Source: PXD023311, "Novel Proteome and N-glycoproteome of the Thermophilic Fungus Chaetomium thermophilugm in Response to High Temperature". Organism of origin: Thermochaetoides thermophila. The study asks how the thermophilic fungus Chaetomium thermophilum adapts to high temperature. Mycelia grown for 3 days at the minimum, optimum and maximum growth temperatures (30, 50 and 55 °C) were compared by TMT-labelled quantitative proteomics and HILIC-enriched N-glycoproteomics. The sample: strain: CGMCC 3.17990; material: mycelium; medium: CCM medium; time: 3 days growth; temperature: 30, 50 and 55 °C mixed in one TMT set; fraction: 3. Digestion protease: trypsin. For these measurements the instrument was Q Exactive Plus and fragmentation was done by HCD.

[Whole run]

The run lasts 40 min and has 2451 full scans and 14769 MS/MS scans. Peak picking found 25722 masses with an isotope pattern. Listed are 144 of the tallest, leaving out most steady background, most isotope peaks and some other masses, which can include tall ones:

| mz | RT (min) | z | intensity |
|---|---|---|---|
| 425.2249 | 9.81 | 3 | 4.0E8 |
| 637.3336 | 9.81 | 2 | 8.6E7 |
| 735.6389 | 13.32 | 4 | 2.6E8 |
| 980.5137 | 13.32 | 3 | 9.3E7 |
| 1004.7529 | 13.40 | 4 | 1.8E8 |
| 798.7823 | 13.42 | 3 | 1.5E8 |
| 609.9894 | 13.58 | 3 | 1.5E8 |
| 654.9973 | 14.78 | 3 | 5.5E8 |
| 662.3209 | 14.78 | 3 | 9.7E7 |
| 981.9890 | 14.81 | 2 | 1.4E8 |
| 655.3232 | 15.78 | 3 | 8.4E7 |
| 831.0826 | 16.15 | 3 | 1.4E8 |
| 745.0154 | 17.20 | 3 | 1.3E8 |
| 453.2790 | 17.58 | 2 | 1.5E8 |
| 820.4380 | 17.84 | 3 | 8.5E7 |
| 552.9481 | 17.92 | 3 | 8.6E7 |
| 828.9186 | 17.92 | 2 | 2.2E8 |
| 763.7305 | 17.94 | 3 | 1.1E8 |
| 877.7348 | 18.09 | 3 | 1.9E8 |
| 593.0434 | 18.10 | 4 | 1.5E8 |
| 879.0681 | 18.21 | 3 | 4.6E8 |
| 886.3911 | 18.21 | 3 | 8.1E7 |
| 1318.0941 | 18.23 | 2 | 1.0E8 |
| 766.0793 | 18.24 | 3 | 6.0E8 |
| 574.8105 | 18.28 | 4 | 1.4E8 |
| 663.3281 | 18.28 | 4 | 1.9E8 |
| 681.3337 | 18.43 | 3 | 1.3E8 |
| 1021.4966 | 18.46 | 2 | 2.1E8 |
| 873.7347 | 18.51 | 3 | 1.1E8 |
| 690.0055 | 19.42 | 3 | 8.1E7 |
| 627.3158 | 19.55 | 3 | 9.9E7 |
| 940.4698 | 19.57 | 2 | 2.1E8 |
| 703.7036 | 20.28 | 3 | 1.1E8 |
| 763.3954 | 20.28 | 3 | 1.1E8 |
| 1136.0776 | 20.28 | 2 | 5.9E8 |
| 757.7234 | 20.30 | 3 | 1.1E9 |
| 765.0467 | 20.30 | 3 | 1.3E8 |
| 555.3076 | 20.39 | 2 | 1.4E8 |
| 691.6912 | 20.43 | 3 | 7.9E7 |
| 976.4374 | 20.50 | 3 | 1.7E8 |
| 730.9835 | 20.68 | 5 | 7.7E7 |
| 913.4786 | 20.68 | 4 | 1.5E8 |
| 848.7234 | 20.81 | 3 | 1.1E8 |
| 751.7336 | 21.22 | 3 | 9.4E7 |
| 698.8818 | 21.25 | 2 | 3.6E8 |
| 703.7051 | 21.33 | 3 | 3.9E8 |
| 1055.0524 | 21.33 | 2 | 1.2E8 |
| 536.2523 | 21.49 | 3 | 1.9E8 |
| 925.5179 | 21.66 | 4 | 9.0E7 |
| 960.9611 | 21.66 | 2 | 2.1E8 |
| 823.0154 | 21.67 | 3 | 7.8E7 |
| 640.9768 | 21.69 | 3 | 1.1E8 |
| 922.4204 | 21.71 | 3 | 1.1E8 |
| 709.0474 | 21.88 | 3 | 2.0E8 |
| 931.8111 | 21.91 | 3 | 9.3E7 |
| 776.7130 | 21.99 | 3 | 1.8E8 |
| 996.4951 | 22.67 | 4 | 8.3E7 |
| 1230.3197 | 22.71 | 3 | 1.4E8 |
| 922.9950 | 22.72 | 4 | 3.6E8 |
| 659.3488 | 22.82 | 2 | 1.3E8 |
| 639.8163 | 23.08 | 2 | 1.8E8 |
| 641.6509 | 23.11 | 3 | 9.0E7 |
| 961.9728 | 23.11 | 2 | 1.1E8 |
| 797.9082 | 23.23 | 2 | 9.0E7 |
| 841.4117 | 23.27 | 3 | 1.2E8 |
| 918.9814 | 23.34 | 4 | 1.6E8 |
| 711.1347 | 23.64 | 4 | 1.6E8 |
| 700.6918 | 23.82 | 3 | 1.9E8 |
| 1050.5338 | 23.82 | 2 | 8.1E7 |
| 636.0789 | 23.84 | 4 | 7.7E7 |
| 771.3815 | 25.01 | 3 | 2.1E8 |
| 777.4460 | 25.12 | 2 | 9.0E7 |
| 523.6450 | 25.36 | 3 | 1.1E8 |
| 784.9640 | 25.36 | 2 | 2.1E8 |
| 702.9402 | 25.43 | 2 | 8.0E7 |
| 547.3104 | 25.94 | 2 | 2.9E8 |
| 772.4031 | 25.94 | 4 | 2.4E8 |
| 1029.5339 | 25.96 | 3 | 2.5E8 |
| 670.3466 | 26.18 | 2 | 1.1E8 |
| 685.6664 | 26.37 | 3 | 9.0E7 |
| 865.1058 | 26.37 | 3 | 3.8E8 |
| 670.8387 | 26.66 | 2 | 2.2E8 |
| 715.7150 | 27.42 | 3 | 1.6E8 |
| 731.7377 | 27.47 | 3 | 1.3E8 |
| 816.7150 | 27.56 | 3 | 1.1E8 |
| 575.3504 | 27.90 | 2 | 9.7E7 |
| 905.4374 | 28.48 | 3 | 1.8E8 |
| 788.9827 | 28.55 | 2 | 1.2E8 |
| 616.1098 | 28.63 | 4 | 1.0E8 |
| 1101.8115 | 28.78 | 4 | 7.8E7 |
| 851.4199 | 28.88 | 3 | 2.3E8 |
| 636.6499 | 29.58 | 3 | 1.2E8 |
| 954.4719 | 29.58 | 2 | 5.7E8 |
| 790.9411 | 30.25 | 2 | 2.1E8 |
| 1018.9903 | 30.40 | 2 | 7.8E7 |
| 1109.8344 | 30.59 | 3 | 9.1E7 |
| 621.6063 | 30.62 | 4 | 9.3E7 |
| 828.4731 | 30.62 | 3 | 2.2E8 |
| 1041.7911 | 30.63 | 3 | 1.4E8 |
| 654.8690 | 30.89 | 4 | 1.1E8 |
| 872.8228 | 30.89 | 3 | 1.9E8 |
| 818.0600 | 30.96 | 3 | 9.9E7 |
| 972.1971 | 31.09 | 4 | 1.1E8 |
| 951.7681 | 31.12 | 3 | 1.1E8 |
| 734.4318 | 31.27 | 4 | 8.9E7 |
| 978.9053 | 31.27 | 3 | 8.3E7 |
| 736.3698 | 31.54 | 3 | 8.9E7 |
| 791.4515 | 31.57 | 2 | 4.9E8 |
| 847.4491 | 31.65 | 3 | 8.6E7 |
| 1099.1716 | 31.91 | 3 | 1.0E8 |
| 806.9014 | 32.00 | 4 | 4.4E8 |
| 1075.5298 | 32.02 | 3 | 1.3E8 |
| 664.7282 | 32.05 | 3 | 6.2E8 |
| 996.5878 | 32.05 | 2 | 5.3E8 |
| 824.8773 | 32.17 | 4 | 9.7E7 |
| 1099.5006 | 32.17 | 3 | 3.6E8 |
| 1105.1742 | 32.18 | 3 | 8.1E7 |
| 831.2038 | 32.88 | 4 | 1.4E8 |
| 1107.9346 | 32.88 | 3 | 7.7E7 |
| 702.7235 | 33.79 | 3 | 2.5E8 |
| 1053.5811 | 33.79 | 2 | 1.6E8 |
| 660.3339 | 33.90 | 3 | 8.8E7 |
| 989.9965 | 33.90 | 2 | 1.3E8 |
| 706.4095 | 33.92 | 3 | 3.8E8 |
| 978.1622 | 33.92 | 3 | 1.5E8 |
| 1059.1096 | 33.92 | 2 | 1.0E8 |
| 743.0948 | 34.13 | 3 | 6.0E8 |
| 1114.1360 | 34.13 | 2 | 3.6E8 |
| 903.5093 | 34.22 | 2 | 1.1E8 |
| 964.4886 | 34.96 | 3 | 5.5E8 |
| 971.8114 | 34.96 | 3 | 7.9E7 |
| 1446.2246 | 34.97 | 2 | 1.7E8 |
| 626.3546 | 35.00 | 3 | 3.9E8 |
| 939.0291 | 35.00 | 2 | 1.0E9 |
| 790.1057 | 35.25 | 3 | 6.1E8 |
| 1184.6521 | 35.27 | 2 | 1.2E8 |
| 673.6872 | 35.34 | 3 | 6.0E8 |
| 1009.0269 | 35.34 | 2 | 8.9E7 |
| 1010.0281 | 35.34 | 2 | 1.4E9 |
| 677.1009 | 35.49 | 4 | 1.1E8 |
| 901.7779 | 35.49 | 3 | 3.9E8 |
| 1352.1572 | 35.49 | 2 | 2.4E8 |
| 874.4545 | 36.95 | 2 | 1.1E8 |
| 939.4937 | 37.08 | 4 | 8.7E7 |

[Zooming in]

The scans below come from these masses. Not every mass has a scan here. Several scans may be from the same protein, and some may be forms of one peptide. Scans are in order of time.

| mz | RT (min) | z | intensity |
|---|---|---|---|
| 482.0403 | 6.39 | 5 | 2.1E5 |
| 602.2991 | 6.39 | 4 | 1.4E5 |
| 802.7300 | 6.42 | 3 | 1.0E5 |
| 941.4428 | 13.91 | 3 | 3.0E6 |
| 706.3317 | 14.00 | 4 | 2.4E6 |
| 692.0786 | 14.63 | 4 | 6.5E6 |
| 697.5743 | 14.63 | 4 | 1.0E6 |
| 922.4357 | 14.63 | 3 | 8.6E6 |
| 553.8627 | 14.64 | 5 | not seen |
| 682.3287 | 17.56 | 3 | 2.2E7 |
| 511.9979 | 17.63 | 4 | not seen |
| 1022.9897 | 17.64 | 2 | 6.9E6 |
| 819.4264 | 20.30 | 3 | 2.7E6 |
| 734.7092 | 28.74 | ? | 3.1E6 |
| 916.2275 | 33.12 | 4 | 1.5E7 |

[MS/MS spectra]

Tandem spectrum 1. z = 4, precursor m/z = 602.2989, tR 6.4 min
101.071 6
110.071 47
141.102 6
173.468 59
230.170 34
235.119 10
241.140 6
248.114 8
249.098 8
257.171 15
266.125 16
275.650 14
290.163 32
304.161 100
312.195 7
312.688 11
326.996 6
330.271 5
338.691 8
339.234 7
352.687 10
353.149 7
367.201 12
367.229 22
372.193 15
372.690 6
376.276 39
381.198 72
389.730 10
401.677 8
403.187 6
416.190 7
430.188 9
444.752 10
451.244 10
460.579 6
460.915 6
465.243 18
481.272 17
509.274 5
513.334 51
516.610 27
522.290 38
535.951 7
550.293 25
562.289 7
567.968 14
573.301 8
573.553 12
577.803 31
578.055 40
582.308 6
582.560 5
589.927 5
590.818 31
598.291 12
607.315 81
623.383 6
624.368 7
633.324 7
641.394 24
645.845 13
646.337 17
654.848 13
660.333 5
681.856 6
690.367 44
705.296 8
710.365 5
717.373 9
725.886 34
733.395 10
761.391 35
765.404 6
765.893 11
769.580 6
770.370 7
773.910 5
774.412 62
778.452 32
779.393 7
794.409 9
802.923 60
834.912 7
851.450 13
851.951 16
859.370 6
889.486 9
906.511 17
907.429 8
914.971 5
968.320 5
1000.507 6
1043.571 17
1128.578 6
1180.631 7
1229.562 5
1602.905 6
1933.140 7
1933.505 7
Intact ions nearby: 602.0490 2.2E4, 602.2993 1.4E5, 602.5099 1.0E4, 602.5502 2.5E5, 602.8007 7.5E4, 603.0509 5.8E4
Ranked matches:
* [+229.1629]-HNS[+79.9663]GPGPAAQHHQHQHK[+229.1629] (high)
Protein: Swiss Army Knife RNA repair protein HAD domain-containing protein (CTHT_0048850, G0SB46, Chaetomium thermophilum)
Fragment assignments:
mz,ion
376.276,y1
513.334,y2
257.171,y2++
641.394,y3
778.452,y4
389.730,y4++
906.511,y5
1043.571,y6
522.290,y6++
1180.631,y7
590.818,y7++
654.848,y8++
690.367,y9++
460.579,y9+++
725.886,y10++
774.412,y11++
516.610,y11+++
802.923,y12++
851.450,y13++
567.968,y13+++
367.229,b1
481.272,b2
241.140,b2++
705.296,b4
353.149,b4++
401.677,b5++
859.370,b6
430.188,b6++
623.383,y3-H2O
624.368,y3-NH3
312.688,y3-NH3++
889.486,y5-NH3
582.308,y7-NH3++
646.337,y8-NH3++
681.856,y9-NH3++
717.373,y10-NH3++
794.409,y12-NH3++
550.293,b3-H3PO4
275.650,b3-H3PO4++
607.315,b4-H3PO4
304.161,b4-H3PO4++
352.687,b5-H3PO4++
761.391,b6-H3PO4
381.198,b6-H3PO4++
465.243,b8-H3PO4++
1128.578,b10-H3PO4
633.324,b11-H3PO4++
339.234,a1
577.803,prec-H3PO4++++
266.125,internal QH
403.187,internal QHH
101.071,immonium Q
110.071,immonium H
230.170,tag ion
460.915,y9+++ iso1
578.055,prec-H3PO4++++ iso1
851.951,y13++ iso1

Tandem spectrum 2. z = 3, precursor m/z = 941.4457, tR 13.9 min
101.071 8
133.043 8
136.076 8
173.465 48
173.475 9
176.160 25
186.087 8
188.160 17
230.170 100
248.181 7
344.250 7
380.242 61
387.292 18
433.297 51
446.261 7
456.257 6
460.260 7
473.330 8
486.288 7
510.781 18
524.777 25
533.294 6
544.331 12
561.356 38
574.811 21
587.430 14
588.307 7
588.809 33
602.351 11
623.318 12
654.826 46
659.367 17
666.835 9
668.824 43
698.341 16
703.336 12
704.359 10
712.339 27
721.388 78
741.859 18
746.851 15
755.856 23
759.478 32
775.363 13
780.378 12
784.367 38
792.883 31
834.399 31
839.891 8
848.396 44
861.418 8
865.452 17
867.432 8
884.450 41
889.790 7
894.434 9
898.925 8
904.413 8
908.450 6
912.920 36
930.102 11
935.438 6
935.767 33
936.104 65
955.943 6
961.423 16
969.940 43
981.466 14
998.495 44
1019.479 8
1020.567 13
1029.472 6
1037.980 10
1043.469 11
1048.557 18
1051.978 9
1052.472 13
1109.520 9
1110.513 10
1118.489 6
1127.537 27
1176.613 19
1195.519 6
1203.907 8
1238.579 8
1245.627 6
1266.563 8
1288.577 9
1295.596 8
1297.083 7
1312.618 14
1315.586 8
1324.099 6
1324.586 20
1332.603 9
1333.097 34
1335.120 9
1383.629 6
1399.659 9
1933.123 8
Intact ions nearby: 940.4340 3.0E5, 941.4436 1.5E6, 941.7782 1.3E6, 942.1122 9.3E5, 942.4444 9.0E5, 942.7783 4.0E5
Ranked matches: no reliable match

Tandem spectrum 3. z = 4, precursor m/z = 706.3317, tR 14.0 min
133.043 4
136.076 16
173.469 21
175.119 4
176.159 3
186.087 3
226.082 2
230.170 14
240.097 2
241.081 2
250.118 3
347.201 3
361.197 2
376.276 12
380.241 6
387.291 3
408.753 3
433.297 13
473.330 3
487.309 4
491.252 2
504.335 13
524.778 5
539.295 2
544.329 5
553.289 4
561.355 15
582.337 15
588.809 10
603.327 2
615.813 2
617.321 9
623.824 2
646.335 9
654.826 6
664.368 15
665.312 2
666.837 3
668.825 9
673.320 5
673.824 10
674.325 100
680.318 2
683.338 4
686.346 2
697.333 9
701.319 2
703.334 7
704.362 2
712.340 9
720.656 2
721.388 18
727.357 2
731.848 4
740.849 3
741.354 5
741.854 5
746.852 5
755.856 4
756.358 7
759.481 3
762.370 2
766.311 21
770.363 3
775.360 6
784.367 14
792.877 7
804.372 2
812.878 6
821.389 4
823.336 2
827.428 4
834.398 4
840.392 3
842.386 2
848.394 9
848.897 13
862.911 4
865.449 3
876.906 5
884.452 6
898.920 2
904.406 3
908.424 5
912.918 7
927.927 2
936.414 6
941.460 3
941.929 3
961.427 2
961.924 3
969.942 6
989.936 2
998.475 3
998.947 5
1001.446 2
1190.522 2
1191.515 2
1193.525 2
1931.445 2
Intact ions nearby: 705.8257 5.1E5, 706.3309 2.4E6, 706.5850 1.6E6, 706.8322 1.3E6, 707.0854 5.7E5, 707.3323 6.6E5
Ranked matches: no reliable match

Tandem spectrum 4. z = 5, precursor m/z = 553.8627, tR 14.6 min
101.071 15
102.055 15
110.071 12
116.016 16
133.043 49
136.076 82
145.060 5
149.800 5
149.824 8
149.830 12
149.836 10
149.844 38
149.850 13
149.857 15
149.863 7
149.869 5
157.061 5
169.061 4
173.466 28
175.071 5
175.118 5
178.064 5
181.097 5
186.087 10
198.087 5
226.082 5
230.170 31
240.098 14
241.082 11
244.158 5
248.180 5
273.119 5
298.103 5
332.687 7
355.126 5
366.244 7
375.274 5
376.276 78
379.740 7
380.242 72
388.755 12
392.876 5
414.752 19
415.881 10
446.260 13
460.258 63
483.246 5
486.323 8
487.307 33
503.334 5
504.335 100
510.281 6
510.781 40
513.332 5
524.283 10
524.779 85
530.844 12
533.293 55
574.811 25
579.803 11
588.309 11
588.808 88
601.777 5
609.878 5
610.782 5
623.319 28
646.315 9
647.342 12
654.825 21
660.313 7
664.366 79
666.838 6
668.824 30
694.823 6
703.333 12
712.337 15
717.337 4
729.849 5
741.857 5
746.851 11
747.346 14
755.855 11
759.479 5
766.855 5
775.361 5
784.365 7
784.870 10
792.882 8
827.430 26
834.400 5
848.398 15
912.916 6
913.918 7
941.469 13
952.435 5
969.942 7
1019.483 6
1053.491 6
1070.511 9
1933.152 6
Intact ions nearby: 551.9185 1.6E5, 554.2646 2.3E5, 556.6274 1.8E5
Ranked matches:
* [+229.1629]-K[+229.1629]GDC[+57.0215]EQC[+57.0215]SSGQENYC[+57.0215]QK[+229.1629] (high)
Protein: alcohol dehydrogenase (NADP(+)) (CTHT_0000590, G0RYU3, Chaetomium thermophilum)
Fragment assignments:
mz,ion
376.276,y1
504.335,y2
664.366,y3
332.687,y3++
827.430,y4
941.469,y5
1070.511,y6
759.479,b3
380.242,b3++
460.258,b4++
524.779,b5++
588.808,b6++
668.824,b7++
712.337,b8++
755.855,b9++
784.365,b10++
848.398,b11++
912.916,b12++
969.942,b13++
486.323,y2-H2O
487.307,y2-NH3
244.158,y2-NH3++
647.342,y3-NH3
1053.491,y6-NH3
579.803,b6-H2O++
660.313,b7-NH3++
703.333,b8-H2O++
746.851,b9-H2O++
747.346,b9-NH3++
775.361,b10-H2O++
145.060,internal SG
157.061,internal SS-H2O
175.071,internal SS
186.087,internal GQ
273.119,internal SGQ
101.071,immonium Q
102.055,immonium E
133.043,immonium C(cam)
136.076,immonium Y
230.170,tag ion
784.870,b10++ iso1

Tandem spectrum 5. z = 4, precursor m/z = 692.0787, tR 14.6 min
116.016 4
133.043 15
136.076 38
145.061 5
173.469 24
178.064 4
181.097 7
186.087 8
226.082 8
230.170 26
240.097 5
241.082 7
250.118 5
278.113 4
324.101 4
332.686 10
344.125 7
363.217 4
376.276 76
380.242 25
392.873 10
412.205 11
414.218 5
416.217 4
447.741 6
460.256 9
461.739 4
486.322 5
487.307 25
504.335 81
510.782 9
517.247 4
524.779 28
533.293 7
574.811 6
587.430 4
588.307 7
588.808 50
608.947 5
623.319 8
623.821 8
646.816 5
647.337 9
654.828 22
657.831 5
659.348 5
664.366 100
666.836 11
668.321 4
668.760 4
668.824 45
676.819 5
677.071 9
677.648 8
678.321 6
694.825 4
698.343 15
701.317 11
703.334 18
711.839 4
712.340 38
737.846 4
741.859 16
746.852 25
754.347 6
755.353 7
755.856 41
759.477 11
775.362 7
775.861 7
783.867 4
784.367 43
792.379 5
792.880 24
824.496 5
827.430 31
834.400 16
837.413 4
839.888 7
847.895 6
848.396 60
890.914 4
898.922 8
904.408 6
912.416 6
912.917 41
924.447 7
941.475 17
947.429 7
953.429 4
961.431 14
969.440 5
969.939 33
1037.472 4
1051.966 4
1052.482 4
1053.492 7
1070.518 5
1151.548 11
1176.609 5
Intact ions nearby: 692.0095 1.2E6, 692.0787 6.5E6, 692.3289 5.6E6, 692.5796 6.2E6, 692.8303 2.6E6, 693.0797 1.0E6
Same neutral mass as scan 4, in a different charge state and at about the same time. Recurring here: scan 4's b13++, y1, y2, y3, y3++, y4, y5 and y6.
Ranked matches:
* [+229.1629]-K[+229.1629]GDC[+57.0215]EQC[+57.0215]SSGQENYC[+57.0215]QK[+229.1629] (high)
Protein: alcohol dehydrogenase (NADP(+)) (CTHT_0000590, G0RYU3, Chaetomium thermophilum)
Fragment assignments:
mz,ion
376.276,y1
504.335,y2
664.366,y3
332.686,y3++
827.430,y4
414.218,y4++
941.475,y5
1070.518,y6
587.430,b1
759.477,b3
380.242,b3++
460.256,b4++
524.779,b5++
1176.609,b6
588.808,b6++
668.824,b7++
712.340,b8++
755.856,b9++
784.367,b10++
848.396,b11++
912.917,b12++
969.939,b13++
486.322,y2-H2O
487.307,y2-NH3
647.337,y3-NH3
924.447,y5-NH3
1053.492,y6-NH3
703.334,b8-H2O++
746.852,b9-H2O++
775.362,b10-H2O++
839.888,b11-NH3++
904.408,b12-NH3++
961.431,b13-NH3++
145.061,internal SG
186.087,internal GQ
250.118,internal NY-CO
278.113,internal NY
324.101,internal YC[+57.0215]
133.043,immonium C(cam)
136.076,immonium Y
230.170,tag ion
775.861,b10-H2O++ iso1

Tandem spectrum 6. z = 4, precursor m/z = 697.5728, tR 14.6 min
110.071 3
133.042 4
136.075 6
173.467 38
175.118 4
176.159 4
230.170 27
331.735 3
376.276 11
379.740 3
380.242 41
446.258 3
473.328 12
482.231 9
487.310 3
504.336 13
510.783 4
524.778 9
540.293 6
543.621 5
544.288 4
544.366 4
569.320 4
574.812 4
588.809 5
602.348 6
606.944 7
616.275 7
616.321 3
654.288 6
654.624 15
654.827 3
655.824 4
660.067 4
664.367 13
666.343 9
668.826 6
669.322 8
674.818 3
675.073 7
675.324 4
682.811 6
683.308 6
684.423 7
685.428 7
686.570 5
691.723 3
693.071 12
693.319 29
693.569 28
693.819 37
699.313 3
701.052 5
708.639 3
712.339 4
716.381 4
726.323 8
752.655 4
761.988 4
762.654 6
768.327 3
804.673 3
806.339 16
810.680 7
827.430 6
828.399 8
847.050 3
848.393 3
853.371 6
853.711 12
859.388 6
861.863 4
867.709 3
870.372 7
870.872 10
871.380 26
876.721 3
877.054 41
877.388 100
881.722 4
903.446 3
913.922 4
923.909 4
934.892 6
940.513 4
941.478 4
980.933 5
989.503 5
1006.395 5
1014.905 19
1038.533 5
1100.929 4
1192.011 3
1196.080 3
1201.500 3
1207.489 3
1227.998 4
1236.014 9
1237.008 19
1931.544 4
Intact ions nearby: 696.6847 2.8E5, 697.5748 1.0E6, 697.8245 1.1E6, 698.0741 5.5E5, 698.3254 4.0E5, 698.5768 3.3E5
Against scan 5, the neutral mass is about 21.98 Da heavier. The peaks in common include that scan's b7++, b8++, b11++, y1, y2, y3, y4 and y5. Moved by the same mass, divided by the ion's charge: scan 5's b12++ to 923.909, b13++ to 980.933.
Ranked matches:
* [+229.1629]-K[+229.1629]GDC[+57.0215]EQC[+57.0215]SSGQENYC[+57.0215]QK[+229.1629] with a sodium ion in place of a proton (+21.982 Da); the site is not settled (fairly high)
Protein: alcohol dehydrogenase (NADP(+)) (CTHT_0000590, G0RYU3, Chaetomium thermophilum)
Fragment assignments:
mz,ion
376.276,y1
504.336,y2
664.367,y3
827.430,y4
941.478,y5
682.811,y9++
726.323,y10++
806.339,y11++
870.372,y12++
934.892,y13++
1014.905,y14++
1100.929,y16++
380.242,b3++
524.778,b5++
588.809,b6++
668.826,b7++
712.339,b8++
848.393,b11++
923.909,b12++
980.933,b13++
487.310,y2-NH3
861.863,y12-NH3++
1006.395,y14-NH3++
693.071,prec-H2O++++
693.319,prec-NH3++++
133.042,immonium C(cam)
136.075,immonium Y
230.170,tag ion
669.322,b7++ iso1
683.308,y9++ iso1
693.569,prec-NH3++++ iso1
693.819,prec-NH3++++ iso2
870.872,y12++ iso1

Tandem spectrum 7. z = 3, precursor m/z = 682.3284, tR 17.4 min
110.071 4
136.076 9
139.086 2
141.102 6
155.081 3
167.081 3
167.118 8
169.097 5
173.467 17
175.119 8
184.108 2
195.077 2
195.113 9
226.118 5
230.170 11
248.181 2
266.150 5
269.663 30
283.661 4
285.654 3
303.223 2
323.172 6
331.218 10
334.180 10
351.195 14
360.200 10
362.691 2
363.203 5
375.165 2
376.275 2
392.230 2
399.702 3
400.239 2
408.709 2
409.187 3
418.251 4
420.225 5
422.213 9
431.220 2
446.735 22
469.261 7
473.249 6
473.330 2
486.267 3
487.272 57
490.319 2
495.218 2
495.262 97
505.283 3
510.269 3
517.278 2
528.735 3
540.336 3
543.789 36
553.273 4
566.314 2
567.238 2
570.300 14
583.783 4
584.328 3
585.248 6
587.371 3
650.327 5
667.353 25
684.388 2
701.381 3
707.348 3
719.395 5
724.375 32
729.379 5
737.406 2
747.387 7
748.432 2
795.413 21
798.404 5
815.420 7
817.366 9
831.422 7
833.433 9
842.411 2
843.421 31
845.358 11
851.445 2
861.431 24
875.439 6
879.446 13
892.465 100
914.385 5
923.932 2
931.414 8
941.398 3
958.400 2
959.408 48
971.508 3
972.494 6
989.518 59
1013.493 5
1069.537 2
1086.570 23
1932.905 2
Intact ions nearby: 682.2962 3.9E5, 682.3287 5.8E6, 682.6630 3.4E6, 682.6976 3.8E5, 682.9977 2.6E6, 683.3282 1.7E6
Ranked matches:
* [+229.1629]-TSS[+79.9663]PYNPPPAGPPPSNR (high)
Protein: Protein transport protein SEC31 (CTHT_0002660, G0RZE3, Chaetomium thermophilum)
Fragment assignments:
mz,ion
175.119,y1
473.249,y4
570.300,y5
285.654,y5++
667.353,y6
334.180,y6++
724.375,y7
362.691,y7++
795.413,y8
892.465,y9
446.735,y9++
989.518,y10
495.262,y10++
1086.570,y11
543.789,y11++
331.218,b1
418.251,b2
585.248,b3
845.358,b5
959.408,b6
553.273,y5-NH3
650.327,y6-NH3
707.348,y7-NH3
875.439,y9-NH3
971.508,y10-H2O
972.494,y10-NH3
1069.537,y11-NH3
400.239,b2-H2O
487.272,b3-H3PO4
567.238,b3-H2O
584.328,b4-H3PO4
747.387,b5-H3PO4
861.431,b6-H3PO4
941.398,b6-H2O
303.223,a1
817.366,a5
931.414,a6
141.102,internal PA-CO
155.081,internal GP
167.118,internal PP-CO
169.097,internal PA
195.113,internal PP
226.118,internal PAG
266.150,internal PPA
323.172,internal PPAG
363.203,internal PPPA
375.165,internal PYN
420.225,internal PPPAG
517.278,internal PPPAGP
136.076,immonium Y
230.170,tag ion

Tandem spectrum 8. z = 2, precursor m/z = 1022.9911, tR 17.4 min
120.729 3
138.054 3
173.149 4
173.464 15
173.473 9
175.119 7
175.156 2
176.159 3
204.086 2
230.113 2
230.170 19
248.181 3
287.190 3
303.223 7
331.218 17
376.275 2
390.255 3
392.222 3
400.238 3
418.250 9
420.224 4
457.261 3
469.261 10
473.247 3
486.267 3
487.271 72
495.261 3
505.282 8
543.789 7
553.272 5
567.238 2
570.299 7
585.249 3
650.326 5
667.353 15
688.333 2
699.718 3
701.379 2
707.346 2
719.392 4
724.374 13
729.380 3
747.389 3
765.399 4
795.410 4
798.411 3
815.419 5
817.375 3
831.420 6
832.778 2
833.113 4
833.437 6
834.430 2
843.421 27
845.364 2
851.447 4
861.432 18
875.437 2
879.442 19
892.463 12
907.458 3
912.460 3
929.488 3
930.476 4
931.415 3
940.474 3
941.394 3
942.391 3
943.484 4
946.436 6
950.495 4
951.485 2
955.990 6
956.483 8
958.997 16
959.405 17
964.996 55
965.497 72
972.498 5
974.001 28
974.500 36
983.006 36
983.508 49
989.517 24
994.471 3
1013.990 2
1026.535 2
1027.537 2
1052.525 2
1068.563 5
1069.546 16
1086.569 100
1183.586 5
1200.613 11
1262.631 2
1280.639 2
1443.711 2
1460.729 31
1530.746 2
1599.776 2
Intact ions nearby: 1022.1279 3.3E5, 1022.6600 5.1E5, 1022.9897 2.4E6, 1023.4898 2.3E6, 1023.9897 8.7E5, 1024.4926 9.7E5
Same neutral mass as scan 7, in a different charge state and at about the same time. Recurring here: that scan's y6, y7, y8, y9, y10, y10++, y11 and y11++.
Ranked matches:
* [+229.1629]-TSS[+79.9663]PYNPPPAGPPPSNR (high)
Protein: Protein transport protein SEC31 (CTHT_0002660, G0RZE3, Chaetomium thermophilum)
Fragment assignments:
mz,ion
175.119,y1
473.247,y4
570.299,y5
667.353,y6
724.374,y7
795.410,y8
892.463,y9
989.517,y10
495.261,y10++
1086.569,y11
543.789,y11++
1200.613,y12
1460.729,y14
331.218,b1
418.250,b2
585.249,b3
845.364,b5
959.405,b6
553.272,y5-NH3
650.326,y6-NH3
707.346,y7-NH3
875.437,y9-NH3
972.498,y10-NH3
1068.563,y11-H2O
1069.546,y11-NH3
1183.586,y12-NH3
1443.711,y14-NH3
400.238,b2-H2O
487.271,b3-H3PO4
567.238,b3-H2O
747.389,b5-H3PO4
861.432,b6-H3PO4
941.394,b6-H2O
1280.639,b11-H3PO4
303.223,a1
390.255,a2
817.375,a5
931.415,a6
974.001,prec-H3PO4++
1013.990,prec-H2O++
420.224,internal PPPAG
230.170,tag ion
942.391,b6-H2O iso1
974.500,prec-H3PO4++ iso1

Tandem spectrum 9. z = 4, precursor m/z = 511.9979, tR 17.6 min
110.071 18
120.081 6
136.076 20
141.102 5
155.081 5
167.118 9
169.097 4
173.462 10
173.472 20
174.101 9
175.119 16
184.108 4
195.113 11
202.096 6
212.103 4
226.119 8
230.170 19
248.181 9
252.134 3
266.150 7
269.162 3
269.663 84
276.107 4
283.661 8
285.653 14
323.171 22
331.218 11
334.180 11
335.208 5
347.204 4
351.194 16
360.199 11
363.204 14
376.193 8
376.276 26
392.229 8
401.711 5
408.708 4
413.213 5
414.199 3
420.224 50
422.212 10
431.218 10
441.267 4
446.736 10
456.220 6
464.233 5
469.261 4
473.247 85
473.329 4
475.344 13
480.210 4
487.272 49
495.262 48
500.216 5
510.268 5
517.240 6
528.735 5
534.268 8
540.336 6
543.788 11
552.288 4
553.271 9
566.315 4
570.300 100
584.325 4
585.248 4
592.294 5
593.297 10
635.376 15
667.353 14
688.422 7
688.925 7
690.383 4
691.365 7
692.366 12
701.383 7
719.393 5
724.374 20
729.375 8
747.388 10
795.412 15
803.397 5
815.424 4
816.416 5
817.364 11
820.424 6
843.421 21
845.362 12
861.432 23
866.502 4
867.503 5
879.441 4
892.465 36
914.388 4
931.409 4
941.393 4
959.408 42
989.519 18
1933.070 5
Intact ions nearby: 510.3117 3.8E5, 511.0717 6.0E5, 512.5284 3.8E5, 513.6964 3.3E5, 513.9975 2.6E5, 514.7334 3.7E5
The same neutral mass as scan 7, in a different charge state and at about the same time. The peaks in common include scan 7's y6++, y7, y8, y9, y9++, y10, y10++ and y11++.
Ranked matches:
* [+229.1629]-TSS[+79.9663]PYNPPPAGPPPSNR (low)
* [+229.1629]-TS[+79.9663]SPYNPPPAGPPPSNR (very low)
Protein: Protein transport protein SEC31 (CTHT_0002660, G0RZE3, Chaetomium thermophilum)
Fragment assignments for the first candidate:
mz,ion
175.119,y1
376.193,y3
473.247,y4
570.300,y5
285.653,y5++
667.353,y6
334.180,y6++
724.374,y7
795.412,y8
892.465,y9
446.736,y9++
989.519,y10
495.262,y10++
543.788,y11++
331.218,b1
585.248,b3
845.362,b5
959.408,b6
456.220,y4-NH3
552.288,y5-H2O
553.271,y5-NH3
592.294,y12-NH3++
487.272,b3-H3PO4
584.325,b4-H3PO4
747.388,b5-H3PO4
861.432,b6-H3PO4
941.393,b6-H2O
817.364,a5
931.409,a6
141.102,internal PA-CO
155.081,internal GP
167.118,internal PP-CO
169.097,internal PA
184.108,internal NP-CO
195.113,internal PP
212.103,internal NP
226.119,internal PAG
252.134,internal GPP
266.150,internal PPA
323.171,internal PPAG
363.204,internal PPPA
420.224,internal PPPAG
136.076,immonium Y
230.170,tag ion

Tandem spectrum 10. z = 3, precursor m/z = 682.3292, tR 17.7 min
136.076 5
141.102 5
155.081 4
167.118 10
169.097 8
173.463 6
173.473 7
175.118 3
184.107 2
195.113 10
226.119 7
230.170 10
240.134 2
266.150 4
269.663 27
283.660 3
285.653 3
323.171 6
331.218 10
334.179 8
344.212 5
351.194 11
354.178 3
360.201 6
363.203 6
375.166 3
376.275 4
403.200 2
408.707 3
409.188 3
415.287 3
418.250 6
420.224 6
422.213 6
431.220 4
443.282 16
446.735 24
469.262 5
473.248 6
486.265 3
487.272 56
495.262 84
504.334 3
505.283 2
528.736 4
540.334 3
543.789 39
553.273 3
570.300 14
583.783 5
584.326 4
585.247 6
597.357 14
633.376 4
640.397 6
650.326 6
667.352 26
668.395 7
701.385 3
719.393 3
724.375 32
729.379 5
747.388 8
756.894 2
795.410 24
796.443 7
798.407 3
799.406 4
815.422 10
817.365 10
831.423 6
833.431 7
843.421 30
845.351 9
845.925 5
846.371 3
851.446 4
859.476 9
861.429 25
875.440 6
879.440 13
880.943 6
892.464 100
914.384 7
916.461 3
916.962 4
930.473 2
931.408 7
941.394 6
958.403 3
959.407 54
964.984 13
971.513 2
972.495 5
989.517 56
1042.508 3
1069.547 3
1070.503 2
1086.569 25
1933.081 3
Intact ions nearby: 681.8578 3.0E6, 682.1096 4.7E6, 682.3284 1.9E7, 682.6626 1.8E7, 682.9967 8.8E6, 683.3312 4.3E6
Same neutral mass as scan 8, in a different charge state and at about the same time. The peaks in common include scan 8's y6, y7, y8, y9, y10, y10++, y11 and y11++.
Ranked matches:
* [+229.1629]-TSS[+79.9663]PYNPPPAGPPPSNR (high)
Protein: Protein transport protein SEC31 (CTHT_0002660, G0RZE3, Chaetomium thermophilum)
Fragment assignments:
mz,ion
175.118,y1
473.248,y4
570.300,y5
285.653,y5++
667.352,y6
334.179,y6++
724.375,y7
795.410,y8
892.464,y9
446.735,y9++
989.517,y10
495.262,y10++
1086.569,y11
543.789,y11++
331.218,b1
418.250,b2
585.247,b3
959.407,b6
553.273,y5-NH3
650.326,y6-NH3
354.178,y7-NH3++
875.440,y9-NH3
971.513,y10-H2O
972.495,y10-NH3
1069.547,y11-NH3
487.272,b3-H3PO4
584.326,b4-H3PO4
747.388,b5-H3PO4
861.429,b6-H3PO4
941.394,b6-H2O
931.408,a6
141.102,internal PA-CO
155.081,internal GP
167.118,internal PP-CO
169.097,internal PA
195.113,internal PP
226.119,internal PAG
266.150,internal PPA
323.171,internal PPAG
363.203,internal PPPA
375.166,internal PYN
420.224,internal PPPAG
136.076,immonium Y
230.170,tag ion

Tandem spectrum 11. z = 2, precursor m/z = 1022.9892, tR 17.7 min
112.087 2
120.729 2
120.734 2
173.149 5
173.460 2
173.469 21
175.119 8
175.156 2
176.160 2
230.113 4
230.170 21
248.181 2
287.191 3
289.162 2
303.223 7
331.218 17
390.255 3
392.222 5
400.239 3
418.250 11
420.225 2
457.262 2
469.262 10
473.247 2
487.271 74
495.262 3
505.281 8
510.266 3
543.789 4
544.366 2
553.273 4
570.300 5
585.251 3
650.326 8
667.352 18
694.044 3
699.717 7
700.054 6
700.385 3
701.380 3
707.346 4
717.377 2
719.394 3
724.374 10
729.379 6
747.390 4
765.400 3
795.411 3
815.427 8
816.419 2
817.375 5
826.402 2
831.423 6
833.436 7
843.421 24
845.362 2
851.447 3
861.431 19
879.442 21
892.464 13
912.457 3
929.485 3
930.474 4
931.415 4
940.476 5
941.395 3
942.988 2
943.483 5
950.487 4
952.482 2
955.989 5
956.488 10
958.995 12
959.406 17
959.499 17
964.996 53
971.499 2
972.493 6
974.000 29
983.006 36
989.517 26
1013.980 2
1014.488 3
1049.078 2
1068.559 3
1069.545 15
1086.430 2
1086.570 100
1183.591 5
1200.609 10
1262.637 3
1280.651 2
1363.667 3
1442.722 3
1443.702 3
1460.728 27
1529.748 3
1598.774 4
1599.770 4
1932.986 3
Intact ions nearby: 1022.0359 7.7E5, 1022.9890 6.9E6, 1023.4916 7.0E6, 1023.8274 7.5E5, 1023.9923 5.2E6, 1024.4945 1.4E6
Same neutral mass as scan 7, in a different charge state and at about the same time. Recurring here: scan 7's y6, y7, y8, y9, y10, y10++, y11 and y11++.
Ranked matches:
* [+229.1629]-TSS[+79.9663]PYNPPPAGPPPSNR (high)
Protein: Protein transport protein SEC31 (CTHT_0002660, G0RZE3, Chaetomium thermophilum)
Fragment assignments:
mz,ion
175.119,y1
289.162,y2
473.247,y4
570.300,y5
667.352,y6
724.374,y7
795.411,y8
892.464,y9
989.517,y10
495.262,y10++
1086.570,y11
543.789,y11++
1200.609,y12
1363.667,y13
1460.728,y14
331.218,b1
418.250,b2
585.251,b3
845.362,b5
959.406,b6
553.273,y5-NH3
650.326,y6-NH3
707.346,y7-NH3
971.499,y10-H2O
972.493,y10-NH3
1068.559,y11-H2O
1069.545,y11-NH3
1183.591,y12-NH3
1442.722,y14-H2O
1443.702,y14-NH3
1529.748,y15-H3PO4
400.239,b2-H2O
487.271,b3-H3PO4
747.390,b5-H3PO4
861.431,b6-H3PO4
941.395,b6-H2O
1280.651,b11-H3PO4
303.223,a1
390.255,a2
817.375,a5
931.415,a6
974.000,prec-H3PO4++
1013.980,prec-H2O++
420.225,internal PPPAG
112.087,immonium R-NH3
230.170,tag ion
1014.488,prec-H2O++ iso1

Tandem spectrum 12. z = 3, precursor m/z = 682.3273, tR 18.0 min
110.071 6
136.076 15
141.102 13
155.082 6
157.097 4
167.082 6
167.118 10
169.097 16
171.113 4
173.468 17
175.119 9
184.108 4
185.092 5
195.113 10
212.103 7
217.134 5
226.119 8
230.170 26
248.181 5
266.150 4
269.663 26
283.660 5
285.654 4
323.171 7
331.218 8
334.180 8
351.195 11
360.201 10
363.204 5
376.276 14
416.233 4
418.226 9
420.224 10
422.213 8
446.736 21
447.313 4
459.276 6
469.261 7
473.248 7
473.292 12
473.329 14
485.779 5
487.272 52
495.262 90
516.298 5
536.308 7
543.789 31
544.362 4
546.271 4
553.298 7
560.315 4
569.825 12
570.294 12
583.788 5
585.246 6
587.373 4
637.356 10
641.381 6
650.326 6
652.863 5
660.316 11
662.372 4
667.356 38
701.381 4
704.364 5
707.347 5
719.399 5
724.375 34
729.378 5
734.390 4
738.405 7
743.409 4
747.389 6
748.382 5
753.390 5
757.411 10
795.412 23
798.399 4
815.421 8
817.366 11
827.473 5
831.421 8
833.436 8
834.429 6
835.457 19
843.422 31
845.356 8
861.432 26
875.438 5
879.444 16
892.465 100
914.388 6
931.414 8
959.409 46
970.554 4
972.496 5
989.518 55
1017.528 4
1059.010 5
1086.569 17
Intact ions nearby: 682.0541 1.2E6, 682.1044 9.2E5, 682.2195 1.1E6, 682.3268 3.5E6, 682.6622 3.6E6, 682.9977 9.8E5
The same precursor as scan 7. The peaks in common include scan 7's y7, y8, y9, y9++, y10, y10++, y11 and y11++.
Ranked matches:
* [+229.1629]-TSS[+79.9663]PYNPPPAGPPPSNR (medium)
* [+229.1629]-TS[+79.9663]SPYNPPPAGPPPSNR (very low)
Protein: Protein transport protein SEC31 (CTHT_0002660, G0RZE3, Chaetomium thermophilum)
Fragment assignments for the first candidate:
mz,ion
175.119,y1
473.248,y4
570.294,y5
285.654,y5++
667.356,y6
334.180,y6++
724.375,y7
795.412,y8
892.465,y9
446.736,y9++
989.518,y10
495.262,y10++
1086.569,y11
543.789,y11++
331.218,b1
585.246,b3
959.409,b6
650.326,y6-NH3
707.347,y7-NH3
875.438,y9-NH3
972.496,y10-NH3
487.272,b3-H3PO4
747.389,b5-H3PO4
861.432,b6-H3PO4
931.414,a6
141.102,internal PA-CO
155.082,internal GP
157.097,internal PS-CO
167.082,internal PS-H2O
167.118,internal PP-CO
169.097,internal PA
184.108,internal NP-CO
185.092,internal PS
195.113,internal PP
212.103,internal NP
226.119,internal PAG
266.150,internal PPA
323.171,internal PPAG
363.204,internal PPPA
420.224,internal PPPAG
136.076,immonium Y
230.170,tag ion

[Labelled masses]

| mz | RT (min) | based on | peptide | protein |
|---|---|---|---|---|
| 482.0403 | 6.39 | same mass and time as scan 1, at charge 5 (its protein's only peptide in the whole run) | [+229.1629]-HNS[+79.9663]GPGPAAQHHQHQHK[+229.1629] | Swiss Army Knife RNA repair protein HAD domain-containing protein (G0SB46) (rests on one peptide) |
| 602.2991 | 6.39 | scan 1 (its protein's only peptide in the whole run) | [+229.1629]-HNS[+79.9663]GPGPAAQHHQHQHK[+229.1629] | Swiss Army Knife RNA repair protein HAD domain-containing protein (G0SB46) (rests on one peptide) |
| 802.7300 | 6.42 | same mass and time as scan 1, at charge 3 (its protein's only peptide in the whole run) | [+229.1629]-HNS[+79.9663]GPGPAAQHHQHQHK[+229.1629] | Swiss Army Knife RNA repair protein HAD domain-containing protein (G0SB46) (rests on one peptide) |
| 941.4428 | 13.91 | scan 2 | unknown | - |
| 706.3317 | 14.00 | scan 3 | unknown | - |
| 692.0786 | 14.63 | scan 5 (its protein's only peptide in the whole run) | [+229.1629]-K[+229.1629]GDC[+57.0215]EQC[+57.0215]SSGQENYC[+57.0215]QK[+229.1629] | alcohol dehydrogenase (NADP(+)) (G0RYU3) (rests on one peptide) |
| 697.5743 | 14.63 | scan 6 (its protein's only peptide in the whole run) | [+229.1629]-K[+229.1629]GDC[+57.0215]EQC[+57.0215]SSGQENYC[+57.0215]QK[+229.1629], carrying a sodium ion in place of a proton (+21.982 Da) at an undetermined site | alcohol dehydrogenase (NADP(+)) (G0RYU3) (rests on one peptide) |
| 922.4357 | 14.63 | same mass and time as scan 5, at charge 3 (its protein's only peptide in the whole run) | [+229.1629]-K[+229.1629]GDC[+57.0215]EQC[+57.0215]SSGQENYC[+57.0215]QK[+229.1629] | alcohol dehydrogenase (NADP(+)) (G0RYU3) (rests on one peptide) |
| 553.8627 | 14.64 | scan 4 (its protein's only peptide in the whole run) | [+229.1629]-K[+229.1629]GDC[+57.0215]EQC[+57.0215]SSGQENYC[+57.0215]QK[+229.1629] | alcohol dehydrogenase (NADP(+)) (G0RYU3) (rests on one peptide) |
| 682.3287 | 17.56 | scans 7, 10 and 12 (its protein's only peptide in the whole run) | [+229.1629]-TSS[+79.9663]PYNPPPAGPPPSNR | Protein transport protein SEC31 (G0RZE3) (rests on one peptide) |
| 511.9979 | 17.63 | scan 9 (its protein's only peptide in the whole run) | [+229.1629]-TSS[+79.9663]PYNPPPAGPPPSNR (site uncertain) | Protein transport protein SEC31 (G0RZE3) (rests on one peptide) |
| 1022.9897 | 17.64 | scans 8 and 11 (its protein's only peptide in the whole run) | [+229.1629]-TSS[+79.9663]PYNPPPAGPPPSNR | Protein transport protein SEC31 (G0RZE3) (rests on one peptide) |
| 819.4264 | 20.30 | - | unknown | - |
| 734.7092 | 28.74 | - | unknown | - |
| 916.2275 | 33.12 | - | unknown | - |